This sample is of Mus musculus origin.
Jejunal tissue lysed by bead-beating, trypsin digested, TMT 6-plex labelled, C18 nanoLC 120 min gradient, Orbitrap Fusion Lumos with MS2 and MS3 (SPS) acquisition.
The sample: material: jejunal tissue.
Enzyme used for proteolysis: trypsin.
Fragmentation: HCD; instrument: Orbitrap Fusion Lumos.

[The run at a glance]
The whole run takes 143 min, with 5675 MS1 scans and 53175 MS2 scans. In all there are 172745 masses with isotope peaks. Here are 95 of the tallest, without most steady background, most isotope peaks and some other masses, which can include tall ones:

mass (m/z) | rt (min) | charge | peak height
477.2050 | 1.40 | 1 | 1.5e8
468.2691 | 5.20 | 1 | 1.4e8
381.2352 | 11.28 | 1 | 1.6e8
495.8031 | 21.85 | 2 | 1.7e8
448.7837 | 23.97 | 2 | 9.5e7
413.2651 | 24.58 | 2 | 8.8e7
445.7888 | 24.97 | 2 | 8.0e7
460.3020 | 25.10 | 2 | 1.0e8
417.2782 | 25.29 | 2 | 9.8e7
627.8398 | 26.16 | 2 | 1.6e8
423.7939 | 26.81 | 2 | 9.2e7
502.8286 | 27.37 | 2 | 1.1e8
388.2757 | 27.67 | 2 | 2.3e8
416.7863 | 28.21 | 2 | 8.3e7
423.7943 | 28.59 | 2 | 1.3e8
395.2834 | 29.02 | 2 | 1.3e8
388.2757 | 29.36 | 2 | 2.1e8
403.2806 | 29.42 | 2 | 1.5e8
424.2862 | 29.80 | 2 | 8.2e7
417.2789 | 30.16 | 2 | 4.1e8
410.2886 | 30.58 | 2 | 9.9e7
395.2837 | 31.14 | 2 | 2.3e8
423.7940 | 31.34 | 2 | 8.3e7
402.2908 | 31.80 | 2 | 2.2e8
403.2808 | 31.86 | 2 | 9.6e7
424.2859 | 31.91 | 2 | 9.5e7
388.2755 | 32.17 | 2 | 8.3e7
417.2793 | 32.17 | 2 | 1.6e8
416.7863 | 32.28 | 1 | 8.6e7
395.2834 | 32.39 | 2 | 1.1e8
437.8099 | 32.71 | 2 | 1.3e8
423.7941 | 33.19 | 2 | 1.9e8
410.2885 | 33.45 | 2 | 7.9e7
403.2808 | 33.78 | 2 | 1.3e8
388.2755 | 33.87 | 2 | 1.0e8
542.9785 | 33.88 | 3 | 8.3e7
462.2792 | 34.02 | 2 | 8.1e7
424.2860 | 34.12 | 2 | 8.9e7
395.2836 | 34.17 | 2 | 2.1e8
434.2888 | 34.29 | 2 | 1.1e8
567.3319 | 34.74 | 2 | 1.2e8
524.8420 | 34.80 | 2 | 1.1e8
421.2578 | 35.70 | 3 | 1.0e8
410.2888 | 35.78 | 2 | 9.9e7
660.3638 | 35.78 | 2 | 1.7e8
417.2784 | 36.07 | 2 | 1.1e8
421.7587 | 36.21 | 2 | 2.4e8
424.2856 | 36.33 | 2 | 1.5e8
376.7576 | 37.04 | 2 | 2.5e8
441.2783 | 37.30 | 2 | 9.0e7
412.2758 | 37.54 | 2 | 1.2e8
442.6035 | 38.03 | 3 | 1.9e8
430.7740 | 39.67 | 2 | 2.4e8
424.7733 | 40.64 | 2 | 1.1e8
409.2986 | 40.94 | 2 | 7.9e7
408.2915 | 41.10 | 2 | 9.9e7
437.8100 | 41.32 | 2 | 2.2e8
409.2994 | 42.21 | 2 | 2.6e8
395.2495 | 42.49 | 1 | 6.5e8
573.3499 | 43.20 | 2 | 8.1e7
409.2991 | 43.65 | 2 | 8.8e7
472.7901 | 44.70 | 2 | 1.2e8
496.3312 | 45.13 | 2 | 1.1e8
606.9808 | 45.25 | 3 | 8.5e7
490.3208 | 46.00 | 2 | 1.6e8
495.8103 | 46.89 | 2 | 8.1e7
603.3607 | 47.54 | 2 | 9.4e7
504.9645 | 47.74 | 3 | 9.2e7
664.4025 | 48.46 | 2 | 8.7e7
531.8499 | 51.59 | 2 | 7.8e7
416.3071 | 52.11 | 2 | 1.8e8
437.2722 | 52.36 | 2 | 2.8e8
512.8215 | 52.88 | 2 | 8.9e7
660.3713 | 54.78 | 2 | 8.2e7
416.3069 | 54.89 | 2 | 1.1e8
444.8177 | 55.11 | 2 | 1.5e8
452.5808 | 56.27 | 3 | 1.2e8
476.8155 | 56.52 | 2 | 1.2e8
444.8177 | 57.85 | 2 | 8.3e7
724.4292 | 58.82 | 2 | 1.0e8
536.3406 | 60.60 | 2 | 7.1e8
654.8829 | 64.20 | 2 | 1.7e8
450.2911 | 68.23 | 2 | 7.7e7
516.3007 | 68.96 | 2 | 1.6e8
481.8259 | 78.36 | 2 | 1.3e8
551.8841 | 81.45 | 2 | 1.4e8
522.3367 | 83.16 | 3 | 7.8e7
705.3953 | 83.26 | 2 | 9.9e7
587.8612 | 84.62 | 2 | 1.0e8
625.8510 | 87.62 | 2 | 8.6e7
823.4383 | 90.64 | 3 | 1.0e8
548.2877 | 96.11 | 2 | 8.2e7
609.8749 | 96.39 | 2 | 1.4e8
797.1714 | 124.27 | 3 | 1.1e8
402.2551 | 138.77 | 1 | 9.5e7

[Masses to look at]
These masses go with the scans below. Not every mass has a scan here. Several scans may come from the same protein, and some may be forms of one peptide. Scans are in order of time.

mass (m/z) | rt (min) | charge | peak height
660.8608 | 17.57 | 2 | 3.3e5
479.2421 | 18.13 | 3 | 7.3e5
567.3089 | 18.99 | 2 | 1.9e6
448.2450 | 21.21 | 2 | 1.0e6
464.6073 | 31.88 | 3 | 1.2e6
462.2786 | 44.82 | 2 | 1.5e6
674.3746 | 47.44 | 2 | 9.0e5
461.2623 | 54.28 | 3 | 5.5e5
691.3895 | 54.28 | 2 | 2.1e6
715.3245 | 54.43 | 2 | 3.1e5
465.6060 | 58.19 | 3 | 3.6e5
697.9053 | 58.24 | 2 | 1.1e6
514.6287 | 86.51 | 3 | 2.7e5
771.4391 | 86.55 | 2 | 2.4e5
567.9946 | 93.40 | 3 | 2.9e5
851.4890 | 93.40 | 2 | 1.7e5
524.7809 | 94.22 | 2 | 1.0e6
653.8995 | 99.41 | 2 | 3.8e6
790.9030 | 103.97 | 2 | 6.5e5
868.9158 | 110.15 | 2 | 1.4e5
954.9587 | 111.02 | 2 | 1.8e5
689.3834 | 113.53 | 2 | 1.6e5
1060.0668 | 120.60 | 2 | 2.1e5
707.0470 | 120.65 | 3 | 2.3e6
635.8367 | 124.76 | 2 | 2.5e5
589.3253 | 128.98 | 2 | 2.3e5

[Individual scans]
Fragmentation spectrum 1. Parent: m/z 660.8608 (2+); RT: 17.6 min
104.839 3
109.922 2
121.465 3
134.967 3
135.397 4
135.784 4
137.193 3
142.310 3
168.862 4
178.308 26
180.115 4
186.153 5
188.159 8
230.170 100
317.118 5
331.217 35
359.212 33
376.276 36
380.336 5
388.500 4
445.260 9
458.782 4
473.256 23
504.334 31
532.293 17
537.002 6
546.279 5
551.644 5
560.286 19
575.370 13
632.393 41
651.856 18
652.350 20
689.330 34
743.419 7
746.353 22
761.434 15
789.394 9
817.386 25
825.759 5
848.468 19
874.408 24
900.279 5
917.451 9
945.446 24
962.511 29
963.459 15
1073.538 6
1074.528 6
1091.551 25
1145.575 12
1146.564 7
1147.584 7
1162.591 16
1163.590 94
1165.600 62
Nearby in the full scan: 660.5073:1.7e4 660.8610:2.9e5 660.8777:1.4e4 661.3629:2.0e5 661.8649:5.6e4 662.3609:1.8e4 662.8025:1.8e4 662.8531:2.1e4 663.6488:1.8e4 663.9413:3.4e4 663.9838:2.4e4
Match: [+229.1629]-ENSEGAGAK[+229.1629], 99%
Annotated peaks:
230.170	cleaved tag
331.217	a_1
359.212	b_1
376.276	y_1
445.260	a_2
473.256	b_2
504.334	y_3
532.293	a_3
560.286	b_3
575.370	y_4
632.393	y_5
651.856	prec-H2O 2+
652.350	prec-NH3 2+
689.330	b_4
743.419	y_6-H2O
746.353	b_5
761.434	y_6
789.394	a_6
817.386	b_6
848.468	y_7
874.408	b_7
917.451	a_8
945.446	b_8
962.511	y_8

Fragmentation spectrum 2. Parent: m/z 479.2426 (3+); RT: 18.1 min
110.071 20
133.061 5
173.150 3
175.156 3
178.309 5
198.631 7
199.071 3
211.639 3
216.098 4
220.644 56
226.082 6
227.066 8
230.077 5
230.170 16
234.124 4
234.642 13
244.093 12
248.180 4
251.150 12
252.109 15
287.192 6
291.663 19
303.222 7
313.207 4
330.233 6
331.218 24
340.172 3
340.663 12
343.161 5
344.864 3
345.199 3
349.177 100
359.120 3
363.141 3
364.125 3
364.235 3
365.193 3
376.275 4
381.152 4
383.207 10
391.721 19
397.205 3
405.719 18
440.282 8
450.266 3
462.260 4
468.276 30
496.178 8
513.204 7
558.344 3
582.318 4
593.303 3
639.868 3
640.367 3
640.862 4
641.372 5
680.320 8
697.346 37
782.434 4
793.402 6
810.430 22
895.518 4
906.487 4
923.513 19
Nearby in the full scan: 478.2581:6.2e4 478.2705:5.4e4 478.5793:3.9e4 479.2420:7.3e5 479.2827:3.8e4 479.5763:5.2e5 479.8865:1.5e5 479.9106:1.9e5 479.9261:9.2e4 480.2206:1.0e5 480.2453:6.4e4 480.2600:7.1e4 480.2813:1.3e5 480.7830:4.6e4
Match: [+229.1629]-THNDIIHNEN, 99%
Annotated peaks:
110.071	H immonium
133.061	y_1
230.077	int. ND
230.170	cleaved tag
234.642	b_2 2+
244.093	y_2-H2O
251.150	int. IH
252.109	int. HN
291.663	b_3 2+
303.222	a_1
331.218	b_1
340.172	b_4-H2O 2+
340.663	b_4-NH3 2+
343.161	int. NDI
349.177	b_4 2+
359.120	y_3-NH3
363.141	int. HNE-H2O
364.235	int. IIH
365.193	int. IHN
381.152	int. HNE
397.205	b_5-NH3 2+
405.719	b_5 2+
440.282	a_2
450.266	b_2-H2O
462.260	b_6 2+
468.276	b_2
496.178	y_4-NH3
513.204	y_4
582.318	b_3
680.320	b_4-NH3
697.346	b_4
782.434	a_5
793.402	b_5-NH3
810.430	b_5
895.518	a_6
906.487	b_6-NH3
923.513	b_6

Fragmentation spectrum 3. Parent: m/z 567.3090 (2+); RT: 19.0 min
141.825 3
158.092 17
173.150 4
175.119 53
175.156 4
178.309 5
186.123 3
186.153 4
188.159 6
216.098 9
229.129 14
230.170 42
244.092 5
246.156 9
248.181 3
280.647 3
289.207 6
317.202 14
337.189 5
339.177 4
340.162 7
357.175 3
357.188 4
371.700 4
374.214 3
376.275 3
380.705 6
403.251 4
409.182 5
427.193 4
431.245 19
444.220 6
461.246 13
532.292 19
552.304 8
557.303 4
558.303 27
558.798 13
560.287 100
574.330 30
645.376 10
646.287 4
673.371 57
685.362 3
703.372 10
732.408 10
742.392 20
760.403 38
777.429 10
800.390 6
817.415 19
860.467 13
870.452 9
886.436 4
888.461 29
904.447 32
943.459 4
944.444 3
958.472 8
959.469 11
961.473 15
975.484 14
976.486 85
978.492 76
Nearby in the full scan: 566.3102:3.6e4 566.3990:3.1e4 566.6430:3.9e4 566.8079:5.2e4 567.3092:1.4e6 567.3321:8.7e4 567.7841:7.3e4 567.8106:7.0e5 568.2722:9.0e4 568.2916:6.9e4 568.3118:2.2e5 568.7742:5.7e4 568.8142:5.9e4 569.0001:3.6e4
Match: [+229.1629]-SNELSQAR, 99%
Annotated peaks:
158.092	y_1-NH3
175.119	y_1
216.098	int. SQ
229.129	y_2-NH3
230.170	cleaved tag
244.092	int. NE
246.156	y_2
289.207	a_1
317.202	b_1
357.175	int. NEL
357.188	y_3-NH3
374.214	y_3
403.251	a_2
431.245	b_2
444.220	y_4-NH3
461.246	y_4
532.292	a_3
557.303	y_5-NH3
558.303	prec-H2O 2+
558.798	prec-NH3 2+
560.287	b_3
574.330	y_5
645.376	a_4
673.371	b_4
685.362	y_6-H2O
703.372	y_6
732.408	a_5
742.392	b_5-H2O
760.403	b_5
800.390	y_7-NH3
817.415	y_7
860.467	a_6
870.452	b_6-H2O
888.461	b_6

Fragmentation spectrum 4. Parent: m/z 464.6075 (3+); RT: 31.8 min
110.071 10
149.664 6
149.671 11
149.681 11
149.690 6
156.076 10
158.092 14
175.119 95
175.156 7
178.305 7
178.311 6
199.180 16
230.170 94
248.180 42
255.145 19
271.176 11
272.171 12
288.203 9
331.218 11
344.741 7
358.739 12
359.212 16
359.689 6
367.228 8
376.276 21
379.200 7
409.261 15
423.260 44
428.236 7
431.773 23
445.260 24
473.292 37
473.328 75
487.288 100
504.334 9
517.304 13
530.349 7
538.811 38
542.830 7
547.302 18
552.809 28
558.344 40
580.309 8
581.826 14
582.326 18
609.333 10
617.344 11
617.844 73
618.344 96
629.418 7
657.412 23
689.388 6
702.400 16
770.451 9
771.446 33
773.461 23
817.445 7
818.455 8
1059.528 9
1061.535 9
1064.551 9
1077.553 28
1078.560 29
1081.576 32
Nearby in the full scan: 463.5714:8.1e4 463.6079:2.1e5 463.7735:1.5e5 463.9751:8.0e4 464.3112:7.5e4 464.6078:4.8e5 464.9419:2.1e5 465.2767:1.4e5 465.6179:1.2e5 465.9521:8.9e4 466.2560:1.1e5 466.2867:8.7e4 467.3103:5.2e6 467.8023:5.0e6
Match: [+229.1629]-EK[+229.1629]EQMLR, 99%
Annotated peaks:
158.092	y_1-NH3
175.119	y_1
230.170	cleaved tag
271.176	y_2-NH3
288.203	y_2
331.218	a_1
358.739	b_2 2+
359.212	b_1
423.260	b_3 2+
487.288	b_4 2+
517.304	y_6 2+
547.302	y_4
552.809	b_5 2+

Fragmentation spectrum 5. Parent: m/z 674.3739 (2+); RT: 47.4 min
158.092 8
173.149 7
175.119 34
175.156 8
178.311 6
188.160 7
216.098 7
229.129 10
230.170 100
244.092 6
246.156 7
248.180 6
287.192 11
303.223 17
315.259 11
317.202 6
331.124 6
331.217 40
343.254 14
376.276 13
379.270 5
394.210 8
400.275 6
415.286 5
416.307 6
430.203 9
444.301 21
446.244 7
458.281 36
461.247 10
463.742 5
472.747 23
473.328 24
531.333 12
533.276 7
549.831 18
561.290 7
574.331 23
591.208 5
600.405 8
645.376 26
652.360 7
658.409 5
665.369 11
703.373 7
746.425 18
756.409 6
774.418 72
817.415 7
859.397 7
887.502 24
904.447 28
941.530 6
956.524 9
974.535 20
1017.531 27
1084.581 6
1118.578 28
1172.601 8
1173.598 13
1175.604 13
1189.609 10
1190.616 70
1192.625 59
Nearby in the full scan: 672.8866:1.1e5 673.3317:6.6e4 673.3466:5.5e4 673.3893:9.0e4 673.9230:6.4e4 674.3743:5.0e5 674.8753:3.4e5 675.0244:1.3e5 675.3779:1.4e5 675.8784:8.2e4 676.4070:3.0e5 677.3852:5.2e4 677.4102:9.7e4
Compared with scan 3, this peptide measures about 214.13 Da heavier. Shared peaks include scan 3's y_1, y_2, y_4, y_5, y_6 and y_7. Shifted by that mass: that scan's b_1 to 531.333 (b_3 here), b_2 to 645.376 (b_4 here), b_3 to 774.418 (b_5 here), b_4 to 887.502 (b_6 here), b_5 to 974.535 (b_7 here).
Match: [+229.1629]-TLSNELSQAR, 99%
Annotated peaks:
158.092	y_1-NH3
175.119	y_1
216.098	int. SQ
229.129	y_2-NH3
230.170	cleaved tag
244.092	int. NE
246.156	y_2
303.223	a_1
331.124	int. SNE
331.217	b_1
416.307	a_2
444.301	b_2
461.247	y_4
531.333	b_3
574.331	y_5
645.376	b_4
665.369	prec-H2O 2+
703.373	y_6
746.425	a_5
756.409	b_5-H2O
774.418	b_5
817.415	y_7
887.502	b_6
904.447	y_8
956.524	b_7-H2O
974.535	b_7
1017.531	y_9
1084.581	b_8-H2O

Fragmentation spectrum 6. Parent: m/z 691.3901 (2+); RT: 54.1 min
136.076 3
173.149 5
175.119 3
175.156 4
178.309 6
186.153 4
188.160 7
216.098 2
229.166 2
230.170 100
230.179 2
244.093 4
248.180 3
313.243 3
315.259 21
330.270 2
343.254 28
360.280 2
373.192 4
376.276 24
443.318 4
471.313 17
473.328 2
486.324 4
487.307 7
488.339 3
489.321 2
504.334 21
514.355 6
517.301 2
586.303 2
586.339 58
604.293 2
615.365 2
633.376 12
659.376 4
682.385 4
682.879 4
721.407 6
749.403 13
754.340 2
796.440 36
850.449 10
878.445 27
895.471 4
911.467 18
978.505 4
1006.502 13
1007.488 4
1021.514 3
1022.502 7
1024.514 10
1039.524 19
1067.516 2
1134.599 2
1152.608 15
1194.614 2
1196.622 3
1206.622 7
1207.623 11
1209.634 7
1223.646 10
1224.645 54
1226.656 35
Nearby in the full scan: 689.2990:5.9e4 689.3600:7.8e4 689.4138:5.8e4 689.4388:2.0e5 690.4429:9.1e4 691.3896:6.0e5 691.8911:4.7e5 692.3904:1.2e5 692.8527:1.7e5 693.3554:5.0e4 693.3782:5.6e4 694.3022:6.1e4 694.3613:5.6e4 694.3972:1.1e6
Match: [+229.1629]-LQDYEQK[+229.1629], 99%
Annotated peaks:
136.076	Y immonium
216.098	int. QD-CO
230.170	cleaved tag
244.093	int. QD
315.259	a_1
343.254	b_1
376.276	y_1
443.318	a_2
471.313	b_2
486.324	y_2-H2O
487.307	y_2-NH3
504.334	y_2
586.339	b_3
615.365	y_3-H2O
633.376	y_3
682.385	prec-H2O 2+
682.879	prec-NH3 2+
721.407	a_4
749.403	b_4
796.440	y_4
850.449	a_5
878.445	b_5
911.467	y_5
978.505	a_6
1006.502	b_6
1021.514	y_6-H2O
1022.502	y_6-NH3
1039.524	y_6

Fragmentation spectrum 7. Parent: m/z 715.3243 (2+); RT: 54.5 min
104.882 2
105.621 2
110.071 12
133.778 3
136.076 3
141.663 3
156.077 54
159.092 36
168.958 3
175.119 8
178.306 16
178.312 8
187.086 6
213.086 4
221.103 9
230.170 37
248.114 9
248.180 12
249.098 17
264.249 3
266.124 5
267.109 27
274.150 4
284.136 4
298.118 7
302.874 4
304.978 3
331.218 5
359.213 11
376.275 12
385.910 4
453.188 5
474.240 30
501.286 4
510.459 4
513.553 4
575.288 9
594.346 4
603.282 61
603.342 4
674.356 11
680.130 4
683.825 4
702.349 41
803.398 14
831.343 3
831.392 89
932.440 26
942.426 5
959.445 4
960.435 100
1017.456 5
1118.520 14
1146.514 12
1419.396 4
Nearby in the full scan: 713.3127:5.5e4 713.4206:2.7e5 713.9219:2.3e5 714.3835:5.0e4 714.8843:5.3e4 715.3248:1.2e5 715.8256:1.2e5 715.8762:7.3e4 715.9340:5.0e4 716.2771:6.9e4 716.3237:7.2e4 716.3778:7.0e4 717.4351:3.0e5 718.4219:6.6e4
Match: [+229.1629]-EDEVEEWQH, 99%
Annotated peaks:
110.071	H immonium
156.077	y_1
159.092	W immonium
230.170	cleaved tag
266.124	y_2-H2O
267.109	y_2-NH3
284.136	y_2
331.218	a_1
359.213	b_1
453.188	y_3-NH3
474.240	b_2
575.288	a_3
603.282	b_3
674.356	a_4
702.349	b_4
803.398	a_5
831.392	b_5
932.440	a_6
942.426	b_6-H2O
960.435	b_6
1118.520	a_7
1146.514	b_7

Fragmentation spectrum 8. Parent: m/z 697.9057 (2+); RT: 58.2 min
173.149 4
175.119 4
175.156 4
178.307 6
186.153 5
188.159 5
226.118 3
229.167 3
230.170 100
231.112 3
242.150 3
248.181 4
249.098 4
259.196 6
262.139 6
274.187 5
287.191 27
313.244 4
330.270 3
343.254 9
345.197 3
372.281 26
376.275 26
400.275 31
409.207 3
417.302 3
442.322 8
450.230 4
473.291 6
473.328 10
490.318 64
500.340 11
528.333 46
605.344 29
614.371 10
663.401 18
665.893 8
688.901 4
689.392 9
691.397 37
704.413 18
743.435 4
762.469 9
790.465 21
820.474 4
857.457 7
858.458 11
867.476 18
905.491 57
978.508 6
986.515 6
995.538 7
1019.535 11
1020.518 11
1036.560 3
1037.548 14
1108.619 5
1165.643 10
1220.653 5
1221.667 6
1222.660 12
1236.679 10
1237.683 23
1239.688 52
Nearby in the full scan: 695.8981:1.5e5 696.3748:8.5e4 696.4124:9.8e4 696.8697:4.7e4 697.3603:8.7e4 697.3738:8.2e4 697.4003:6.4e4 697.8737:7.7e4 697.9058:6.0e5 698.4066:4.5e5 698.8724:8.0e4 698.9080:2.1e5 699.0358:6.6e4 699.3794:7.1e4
Match: [+229.1629]-GLQYVDNK[+229.1629], 99%
Annotated peaks:
230.170	cleaved tag
242.150	int. LQ
259.196	a_1
287.191	b_1
372.281	a_2
376.275	y_1
400.275	b_2
473.291	y_2-NH3
490.318	y_2
500.340	a_3
528.333	b_3
605.344	y_3
663.401	a_4
688.901	prec-H2O 2+
689.392	prec-NH3 2+
691.397	b_4
704.413	y_4
762.469	a_5
790.465	b_5
867.476	y_5
905.491	b_6
978.508	y_6-NH3
995.538	y_6
1019.535	b_7
1108.619	y_7

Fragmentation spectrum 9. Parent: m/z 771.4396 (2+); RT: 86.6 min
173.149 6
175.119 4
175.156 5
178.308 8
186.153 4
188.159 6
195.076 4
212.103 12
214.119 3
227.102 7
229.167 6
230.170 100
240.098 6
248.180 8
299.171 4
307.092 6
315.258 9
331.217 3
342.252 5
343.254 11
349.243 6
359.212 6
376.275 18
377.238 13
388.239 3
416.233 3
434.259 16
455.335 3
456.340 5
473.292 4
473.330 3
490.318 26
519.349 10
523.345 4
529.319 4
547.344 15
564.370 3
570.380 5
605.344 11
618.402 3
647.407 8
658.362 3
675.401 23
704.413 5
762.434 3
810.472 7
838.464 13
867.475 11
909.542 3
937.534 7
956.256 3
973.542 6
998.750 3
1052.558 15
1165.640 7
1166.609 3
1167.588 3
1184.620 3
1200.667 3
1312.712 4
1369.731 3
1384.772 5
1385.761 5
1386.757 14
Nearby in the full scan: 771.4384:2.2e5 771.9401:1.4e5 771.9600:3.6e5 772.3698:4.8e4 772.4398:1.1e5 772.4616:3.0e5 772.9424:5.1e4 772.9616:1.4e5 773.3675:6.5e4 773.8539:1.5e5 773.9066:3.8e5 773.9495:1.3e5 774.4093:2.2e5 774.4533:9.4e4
Relative to scan 8, this peptide measures about 147.07 Da heavier. Shared peaks include that scan's y_1, y_2, y_3, y_4 and y_5. Moved by the same mass: scan 8's b_1 to 434.259 (b_2 here), b_2 to 547.344 (b_3 here), b_3 to 675.401 (b_4 here), b_4 to 838.464 (b_5 here), b_5 to 937.534 (b_6 here).
Match: [+229.1629]-FGLQYVDNK[+229.1629], 99%
Annotated peaks:
230.170	cleaved tag
299.171	int. GLQ
349.243	a_1
376.275	y_1
377.238	b_1
434.259	b_2
473.292	y_2-NH3
490.318	y_2
519.349	a_3
547.344	b_3
605.344	y_3
647.407	a_4
675.401	b_4
704.413	y_4
762.434	prec-H2O 2+
810.472	a_5
838.464	b_5
867.475	y_5
909.542	a_6
937.534	b_6
1052.558	b_7
1165.640	y_8
1166.609	b_8

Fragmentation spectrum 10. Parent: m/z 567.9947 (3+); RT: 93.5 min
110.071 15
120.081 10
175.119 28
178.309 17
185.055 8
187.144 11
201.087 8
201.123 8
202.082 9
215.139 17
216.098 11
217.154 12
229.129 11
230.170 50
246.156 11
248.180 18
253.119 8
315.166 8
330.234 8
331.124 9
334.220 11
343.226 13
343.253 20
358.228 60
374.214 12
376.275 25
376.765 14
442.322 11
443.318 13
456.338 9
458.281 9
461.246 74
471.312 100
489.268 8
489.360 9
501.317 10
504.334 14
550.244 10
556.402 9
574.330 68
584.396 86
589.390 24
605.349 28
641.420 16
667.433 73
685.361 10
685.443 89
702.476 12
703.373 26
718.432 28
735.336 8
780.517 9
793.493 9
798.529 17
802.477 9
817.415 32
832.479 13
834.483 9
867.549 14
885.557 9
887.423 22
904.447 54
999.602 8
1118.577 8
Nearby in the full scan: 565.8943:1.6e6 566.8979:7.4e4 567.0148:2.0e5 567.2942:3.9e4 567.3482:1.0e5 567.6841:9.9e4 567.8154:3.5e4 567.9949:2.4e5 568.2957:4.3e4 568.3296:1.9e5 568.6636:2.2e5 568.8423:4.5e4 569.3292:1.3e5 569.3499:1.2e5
Relative to scan 5, the neutral mass is about 354.23 Da heavier. Recurring here: scan 5's y_1, y_2, y_4, y_5, y_6, y_7 and y_8. Shifted by that mass: that scan's b_1 to 685.443 (b_4 here), b_2 to 798.529 (b_5 here), b_3 to 885.557 (b_6 here), b_4 to 999.602 (b_7 here).
Match: [+229.1629]-QLLTLSNELSQAR, 99%
Annotated peaks:
175.119	y_1
187.144	int. LT-CO
201.123	int. LS
202.082	int. SN
215.139	int. LT
216.098	int. SQ
229.129	y_2-NH3
230.170	cleaved tag
246.156	y_2
315.166	int. LSN
330.234	a_1
331.124	int. SNE
358.228	b_1
374.214	y_3
443.318	a_2
461.246	y_4
471.312	b_2
556.402	a_3
574.330	y_5
584.396	b_3
667.433	b_4-H2O
685.361	y_6-H2O
685.443	b_4
703.373	y_6
780.517	b_5-H2O
798.529	b_5
817.415	y_7
867.549	b_6-H2O
885.557	b_6
887.423	y_8-NH3
904.447	y_8
999.602	b_7
1118.577	y_10

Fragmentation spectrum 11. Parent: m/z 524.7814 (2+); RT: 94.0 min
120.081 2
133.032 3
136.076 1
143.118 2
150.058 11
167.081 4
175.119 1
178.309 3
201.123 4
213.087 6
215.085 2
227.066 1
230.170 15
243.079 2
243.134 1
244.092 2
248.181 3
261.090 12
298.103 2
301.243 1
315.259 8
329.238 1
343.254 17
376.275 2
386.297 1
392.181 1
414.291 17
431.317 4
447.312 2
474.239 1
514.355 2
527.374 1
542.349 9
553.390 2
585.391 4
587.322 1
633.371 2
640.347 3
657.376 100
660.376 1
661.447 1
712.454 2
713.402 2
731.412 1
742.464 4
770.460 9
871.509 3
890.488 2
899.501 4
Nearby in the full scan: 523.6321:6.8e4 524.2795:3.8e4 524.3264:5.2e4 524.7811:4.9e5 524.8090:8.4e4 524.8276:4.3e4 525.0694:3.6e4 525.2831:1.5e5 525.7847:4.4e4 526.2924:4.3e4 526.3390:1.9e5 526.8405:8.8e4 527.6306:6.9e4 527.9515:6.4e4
Match: [+229.1629]-IAQDLEM, 98%
Annotated peaks:
150.058	y_1
230.170	cleaved tag
243.134	int. LE
244.092	int. QD
261.090	y_2-H2O
315.259	a_1
343.254	b_1
386.297	a_2
392.181	y_3
414.291	b_2
514.355	a_3
542.349	b_3
640.347	b_4-NH3
657.376	b_4
742.464	a_5
770.460	b_5
871.509	a_6
899.501	b_6

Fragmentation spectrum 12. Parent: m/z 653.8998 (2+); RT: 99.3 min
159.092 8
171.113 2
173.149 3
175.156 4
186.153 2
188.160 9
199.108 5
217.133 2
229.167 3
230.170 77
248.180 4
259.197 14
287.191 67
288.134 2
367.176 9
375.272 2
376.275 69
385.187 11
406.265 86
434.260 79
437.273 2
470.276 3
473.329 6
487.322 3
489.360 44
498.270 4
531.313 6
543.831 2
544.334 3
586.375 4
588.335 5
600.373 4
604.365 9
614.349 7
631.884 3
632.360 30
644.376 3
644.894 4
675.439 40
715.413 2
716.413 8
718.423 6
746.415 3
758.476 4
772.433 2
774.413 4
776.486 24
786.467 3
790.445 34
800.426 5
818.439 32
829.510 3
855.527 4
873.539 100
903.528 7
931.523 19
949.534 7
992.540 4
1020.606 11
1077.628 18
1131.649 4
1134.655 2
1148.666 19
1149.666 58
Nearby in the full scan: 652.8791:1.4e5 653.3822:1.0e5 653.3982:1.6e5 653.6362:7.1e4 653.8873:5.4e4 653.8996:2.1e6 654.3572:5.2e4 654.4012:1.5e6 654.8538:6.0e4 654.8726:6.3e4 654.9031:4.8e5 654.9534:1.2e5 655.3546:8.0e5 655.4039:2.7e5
Match: [+229.1629]-GFPTWLK[+229.1629], 99%
Annotated peaks:
159.092	W immonium
171.113	int. PT-CO
199.108	int. PT
230.170	cleaved tag
259.197	a_1
287.191	b_1
288.134	int. TW
367.176	int. PTW-H2O
376.275	y_1
385.187	int. PTW
406.265	a_2
434.260	b_2
437.273	y_5 2+
489.360	y_2
498.270	int. PTWL
531.313	b_3
604.365	a_4
614.349	b_4-H2O
632.360	b_4
644.894	prec-H2O 2+
675.439	y_3
758.476	y_4-H2O
776.486	y_4
790.445	a_5
800.426	b_5-H2O
818.439	b_5
855.527	y_5-H2O
873.539	y_5
903.528	a_6
931.523	b_6
1020.606	y_6

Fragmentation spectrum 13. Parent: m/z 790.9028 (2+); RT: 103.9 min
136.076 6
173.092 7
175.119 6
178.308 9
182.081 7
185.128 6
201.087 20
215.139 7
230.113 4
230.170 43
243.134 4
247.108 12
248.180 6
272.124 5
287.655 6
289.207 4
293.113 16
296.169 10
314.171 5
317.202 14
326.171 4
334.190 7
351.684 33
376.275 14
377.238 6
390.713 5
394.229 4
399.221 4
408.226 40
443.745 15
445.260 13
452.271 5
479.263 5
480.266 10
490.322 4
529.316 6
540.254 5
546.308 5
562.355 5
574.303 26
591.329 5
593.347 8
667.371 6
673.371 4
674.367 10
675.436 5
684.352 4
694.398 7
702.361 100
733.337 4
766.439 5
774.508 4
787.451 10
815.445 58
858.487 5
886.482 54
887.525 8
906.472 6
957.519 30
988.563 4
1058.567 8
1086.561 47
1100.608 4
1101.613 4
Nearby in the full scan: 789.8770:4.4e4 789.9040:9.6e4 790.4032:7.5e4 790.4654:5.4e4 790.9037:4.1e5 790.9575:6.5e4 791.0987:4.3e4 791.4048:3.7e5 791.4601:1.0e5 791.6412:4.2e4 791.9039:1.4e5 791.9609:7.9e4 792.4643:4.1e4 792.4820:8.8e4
Match: [+229.1629]-SQEQLAAELAEY, 99%
Annotated peaks:
136.076	Y immonium
173.092	int. AE-CO
182.081	y_1
185.128	int. LA
201.087	int. AE
215.139	int. EL-CO
230.170	cleaved tag
243.134	int. EL
272.124	int. AAE
289.207	a_1
293.113	y_2-H2O
314.171	int. AEL
317.202	b_1
445.260	b_2
546.308	a_3
574.303	b_3
674.367	a_4
684.352	b_4-H2O
702.361	b_4
787.451	a_5
815.445	b_5
858.487	a_6
886.482	b_6
957.519	b_7
1058.567	a_8
1086.561	b_8

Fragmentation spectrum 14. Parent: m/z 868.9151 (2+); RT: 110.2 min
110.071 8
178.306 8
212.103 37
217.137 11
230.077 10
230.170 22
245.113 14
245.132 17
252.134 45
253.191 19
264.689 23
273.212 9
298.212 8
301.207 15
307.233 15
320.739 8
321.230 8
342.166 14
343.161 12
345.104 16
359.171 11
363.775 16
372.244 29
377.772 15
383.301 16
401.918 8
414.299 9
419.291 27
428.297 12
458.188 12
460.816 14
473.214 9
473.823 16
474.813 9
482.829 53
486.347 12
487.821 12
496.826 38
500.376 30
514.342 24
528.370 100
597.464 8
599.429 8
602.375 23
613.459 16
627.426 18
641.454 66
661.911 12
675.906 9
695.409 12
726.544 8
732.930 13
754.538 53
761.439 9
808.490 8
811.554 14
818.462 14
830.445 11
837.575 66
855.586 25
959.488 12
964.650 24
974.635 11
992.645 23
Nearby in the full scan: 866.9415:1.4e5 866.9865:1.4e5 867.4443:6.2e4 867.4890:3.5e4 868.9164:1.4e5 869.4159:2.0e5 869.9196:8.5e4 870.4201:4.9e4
Match: [+229.1629]-DGILSDEIYC[+57.0215]PPE, 40%
Annotated peaks:
230.170	cleaved tag
245.113	y_2
342.166	y_3
830.445	b_6
959.488	b_7

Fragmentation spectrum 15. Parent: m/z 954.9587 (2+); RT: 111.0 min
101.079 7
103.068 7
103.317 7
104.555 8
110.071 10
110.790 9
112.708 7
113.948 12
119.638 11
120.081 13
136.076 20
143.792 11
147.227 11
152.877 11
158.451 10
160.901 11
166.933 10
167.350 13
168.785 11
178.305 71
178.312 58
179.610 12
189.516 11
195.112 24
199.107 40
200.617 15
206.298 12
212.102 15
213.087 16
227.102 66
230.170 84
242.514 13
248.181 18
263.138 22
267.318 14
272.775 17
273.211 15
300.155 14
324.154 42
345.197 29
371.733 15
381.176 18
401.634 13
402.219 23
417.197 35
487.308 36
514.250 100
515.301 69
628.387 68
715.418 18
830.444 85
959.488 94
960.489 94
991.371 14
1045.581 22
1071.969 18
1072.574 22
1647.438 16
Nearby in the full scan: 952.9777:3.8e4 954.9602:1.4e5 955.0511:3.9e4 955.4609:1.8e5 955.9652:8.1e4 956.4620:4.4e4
Match: [+229.1629]-DGILSDEIYC[+57.0215]PPETA, 99%
Annotated peaks:
136.076	Y immonium
230.170	cleaved tag
324.154	int. PPE
345.197	b_1
402.219	b_2
417.197	y_4
487.308	a_3
514.250	y_5
515.301	b_3
628.387	b_4
715.418	b_5
830.444	b_6
959.488	b_7
960.489	b_7 13C
1072.574	b_8

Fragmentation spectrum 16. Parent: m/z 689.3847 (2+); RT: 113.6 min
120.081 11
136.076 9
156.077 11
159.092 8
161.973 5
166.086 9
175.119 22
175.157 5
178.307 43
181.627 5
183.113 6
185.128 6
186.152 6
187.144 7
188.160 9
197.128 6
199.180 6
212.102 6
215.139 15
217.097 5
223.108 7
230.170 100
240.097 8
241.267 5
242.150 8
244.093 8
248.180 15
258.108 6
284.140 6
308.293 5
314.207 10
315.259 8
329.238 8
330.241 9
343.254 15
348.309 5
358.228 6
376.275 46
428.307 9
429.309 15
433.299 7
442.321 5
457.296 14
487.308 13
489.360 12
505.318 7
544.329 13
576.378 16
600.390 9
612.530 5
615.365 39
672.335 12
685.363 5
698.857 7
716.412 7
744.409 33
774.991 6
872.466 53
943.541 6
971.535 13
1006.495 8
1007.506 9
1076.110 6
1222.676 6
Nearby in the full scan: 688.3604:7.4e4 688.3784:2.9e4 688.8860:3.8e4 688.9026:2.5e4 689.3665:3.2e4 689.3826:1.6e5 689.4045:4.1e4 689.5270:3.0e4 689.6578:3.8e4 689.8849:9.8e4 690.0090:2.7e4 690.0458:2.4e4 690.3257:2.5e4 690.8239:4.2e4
Match: [+229.1629]-GAVSAEQVIAGF, 99%
Annotated peaks:
120.081	F immonium
166.086	y_1
223.108	y_2
230.170	cleaved tag
242.150	int. IAG
358.228	b_2
457.296	b_3
544.329	b_4
615.365	b_5
716.412	a_6
744.409	b_6
872.466	b_7
943.541	a_8
971.535	b_8

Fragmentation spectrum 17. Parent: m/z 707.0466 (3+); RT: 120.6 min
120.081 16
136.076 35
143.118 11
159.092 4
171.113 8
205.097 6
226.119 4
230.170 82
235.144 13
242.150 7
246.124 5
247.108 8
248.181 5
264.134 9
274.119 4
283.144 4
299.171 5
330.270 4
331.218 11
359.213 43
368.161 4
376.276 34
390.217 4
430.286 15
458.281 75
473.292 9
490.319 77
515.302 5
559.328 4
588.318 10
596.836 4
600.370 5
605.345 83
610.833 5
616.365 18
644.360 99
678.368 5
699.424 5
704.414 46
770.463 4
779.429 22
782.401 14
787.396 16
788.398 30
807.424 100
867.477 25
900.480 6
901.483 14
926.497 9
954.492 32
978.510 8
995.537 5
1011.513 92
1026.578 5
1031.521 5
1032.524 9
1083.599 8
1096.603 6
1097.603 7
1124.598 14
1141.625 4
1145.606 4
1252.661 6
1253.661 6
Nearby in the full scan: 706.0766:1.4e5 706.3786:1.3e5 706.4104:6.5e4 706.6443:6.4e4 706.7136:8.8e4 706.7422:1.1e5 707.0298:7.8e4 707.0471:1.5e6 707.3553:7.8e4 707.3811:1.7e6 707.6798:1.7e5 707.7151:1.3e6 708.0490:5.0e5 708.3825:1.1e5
Compared with scan 9, this peptide measures about 577.25 Da heavier. The peaks in common include that scan's y_1, y_2, y_3, y_4 and y_5. Moved by the same mass: scan 9's b_1 to 954.492 (b_5 here), b_2 to 1011.513 (b_6 here), b_3 to 1124.598 (b_7 here), b_4 to 1252.661 (b_8 here).
Match: [+229.1629]-EVWYFGLQYVDNK[+229.1629], 99%
Annotated peaks:
120.081	F immonium
136.076	Y immonium
143.118	int. GL-CO
159.092	W immonium
171.113	int. GL
205.097	int. FG
230.170	cleaved tag
242.150	int. LQ
299.171	int. GLQ
331.218	a_1
359.213	b_1
368.161	int. YFG
376.276	y_1
430.286	a_2
458.281	b_2
473.292	y_2-NH3
490.319	y_2
588.318	y_3-NH3
605.345	y_3
616.365	a_3
644.360	b_3
704.414	y_4
779.429	a_4
807.424	b_4
867.477	y_5
926.497	a_5
954.492	b_5
978.510	y_6-NH3
995.537	y_6
1011.513	b_6
1096.603	a_7
1097.603	a_7 13C
1124.598	b_7
1252.661	b_8
1253.661	b_8 13C

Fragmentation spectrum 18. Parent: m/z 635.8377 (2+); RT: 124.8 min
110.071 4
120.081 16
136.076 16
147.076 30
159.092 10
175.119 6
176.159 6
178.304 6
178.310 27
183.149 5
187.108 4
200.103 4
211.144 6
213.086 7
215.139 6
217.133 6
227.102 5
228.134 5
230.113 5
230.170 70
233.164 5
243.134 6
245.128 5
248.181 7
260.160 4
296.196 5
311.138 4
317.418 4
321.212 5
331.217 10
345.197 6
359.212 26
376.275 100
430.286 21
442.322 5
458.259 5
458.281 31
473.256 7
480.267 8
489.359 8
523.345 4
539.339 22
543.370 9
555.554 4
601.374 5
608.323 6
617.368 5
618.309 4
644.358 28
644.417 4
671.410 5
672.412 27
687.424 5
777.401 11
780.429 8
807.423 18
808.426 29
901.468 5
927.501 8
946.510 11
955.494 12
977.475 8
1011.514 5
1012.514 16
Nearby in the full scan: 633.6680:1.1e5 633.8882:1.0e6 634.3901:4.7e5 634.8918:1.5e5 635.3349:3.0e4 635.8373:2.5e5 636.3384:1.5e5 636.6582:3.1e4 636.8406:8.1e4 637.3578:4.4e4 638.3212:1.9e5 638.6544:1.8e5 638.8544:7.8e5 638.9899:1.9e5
Compared with scan 17, this peptide measures about 848.46 Da lighter. Shared peaks include scan 17's b_1, b_2, b_3, b_4 and b_6. Shifted by that mass: that scan's y_6 to 147.076 (y_1 here).
Match: [+229.1629]-EVWYFGLQ, 99%
Annotated peaks:
120.081	F immonium
136.076	Y immonium
147.076	y_1
159.092	W immonium
230.170	cleaved tag
243.134	y_2-NH3
260.160	y_2
331.217	a_1
359.212	b_1
430.286	a_2
458.281	b_2
644.358	b_3
807.423	b_4
1011.514	b_6

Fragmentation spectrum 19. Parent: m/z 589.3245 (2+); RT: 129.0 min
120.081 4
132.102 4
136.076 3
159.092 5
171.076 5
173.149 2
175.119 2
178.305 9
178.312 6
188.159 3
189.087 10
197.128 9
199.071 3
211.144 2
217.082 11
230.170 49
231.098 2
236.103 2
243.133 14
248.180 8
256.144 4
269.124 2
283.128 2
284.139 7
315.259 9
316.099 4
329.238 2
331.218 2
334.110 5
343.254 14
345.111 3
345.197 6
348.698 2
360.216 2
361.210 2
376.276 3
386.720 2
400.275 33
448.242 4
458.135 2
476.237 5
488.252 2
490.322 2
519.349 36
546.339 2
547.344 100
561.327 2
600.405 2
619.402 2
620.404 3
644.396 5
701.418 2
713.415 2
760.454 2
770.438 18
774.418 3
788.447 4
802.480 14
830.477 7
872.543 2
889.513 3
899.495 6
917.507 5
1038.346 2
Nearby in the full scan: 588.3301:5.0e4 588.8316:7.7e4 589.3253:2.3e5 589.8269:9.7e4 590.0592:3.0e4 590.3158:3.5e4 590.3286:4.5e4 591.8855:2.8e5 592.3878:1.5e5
Match: [+229.1629]-IGFPWSEI, 99%
Annotated peaks:
120.081	F immonium
132.102	y_1
159.092	W immonium
189.087	int. SE-CO
199.071	int. SE-H2O
217.082	int. SE
230.170	cleaved tag
243.133	y_2-H2O
256.144	int. PW-CO
284.139	int. PW
315.259	a_1
343.254	b_1
400.275	b_2
519.349	a_3
547.344	b_3
644.396	b_4
802.480	a_5
830.477	b_5
889.513	a_6
899.495	b_6-H2O
917.507	b_6

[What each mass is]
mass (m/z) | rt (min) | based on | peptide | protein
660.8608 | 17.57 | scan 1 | [+229.1629]-ENSEGAGAK[+229.1629] | Pfdn2
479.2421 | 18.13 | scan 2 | [+229.1629]-THNDIIHNEN | Ezr
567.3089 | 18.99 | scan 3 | [+229.1629]-SNELSQAR | Ezr
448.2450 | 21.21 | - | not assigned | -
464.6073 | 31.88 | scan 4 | [+229.1629]-EK[+229.1629]EQMLR | Ezr
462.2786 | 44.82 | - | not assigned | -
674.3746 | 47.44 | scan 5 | [+229.1629]-TLSNELSQAR | Ezr
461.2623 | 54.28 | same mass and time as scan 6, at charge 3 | [+229.1629]-LQDYEQK[+229.1629] | Ezr
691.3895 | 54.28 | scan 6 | [+229.1629]-LQDYEQK[+229.1629] | Ezr
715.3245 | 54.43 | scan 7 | [+229.1629]-EDEVEEWQH | Ezr
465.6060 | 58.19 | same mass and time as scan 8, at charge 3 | [+229.1629]-GLQYVDNK[+229.1629] | Ezr
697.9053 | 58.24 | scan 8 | [+229.1629]-GLQYVDNK[+229.1629] | Ezr
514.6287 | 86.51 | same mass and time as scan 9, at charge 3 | [+229.1629]-FGLQYVDNK[+229.1629] | Ezr
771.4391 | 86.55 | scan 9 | [+229.1629]-FGLQYVDNK[+229.1629] | Ezr
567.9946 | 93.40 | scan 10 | [+229.1629]-QLLTLSNELSQAR | Ezr
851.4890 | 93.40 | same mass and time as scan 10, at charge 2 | [+229.1629]-QLLTLSNELSQAR | Ezr
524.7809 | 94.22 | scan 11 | [+229.1629]-IAQDLEM | Ezr (or a close relative)
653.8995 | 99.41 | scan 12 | [+229.1629]-GFPTWLK[+229.1629] | Ezr
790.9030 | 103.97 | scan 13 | [+229.1629]-SQEQLAAELAEY | Ezr
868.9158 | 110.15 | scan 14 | [+229.1629]-DGILSDEIYC[+57.0215]PPE (only a guess) | Ezr, if the peptide is right
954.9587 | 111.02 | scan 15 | [+229.1629]-DGILSDEIYC[+57.0215]PPETA | Ezr
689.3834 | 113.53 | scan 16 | [+229.1629]-GAVSAEQVIAGF | Pfdn2
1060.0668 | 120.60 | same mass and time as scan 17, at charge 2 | [+229.1629]-EVWYFGLQYVDNK[+229.1629] | Ezr
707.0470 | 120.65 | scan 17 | [+229.1629]-EVWYFGLQYVDNK[+229.1629] | Ezr
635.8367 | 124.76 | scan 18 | [+229.1629]-EVWYFGLQ | Ezr
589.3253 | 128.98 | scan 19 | [+229.1629]-IGFPWSEI | Ezr (or a close relative)

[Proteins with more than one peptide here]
- Scans 1 and 16: 2 peptides of Prefoldin subunit 2 (Pfdn2, O70591). These scans cover residues 19-30 and 137-145 of its 154 residues.
- Scans 2, 3, 4, 5, 6, 7, 8, 9, 10, 11, 12, 13, 15, 17, 18 and 19: 16 peptides of Ezrin (Ezr, P26040). These scans cover residues 41-60, 108-122, 194-200, 238-245, 336-342, 351-357, 413-424, 439-447, 530-542 and 548-557 of its 586 residues. 2 of the peptides could also come from a close relative. Scan 14 may belong here too.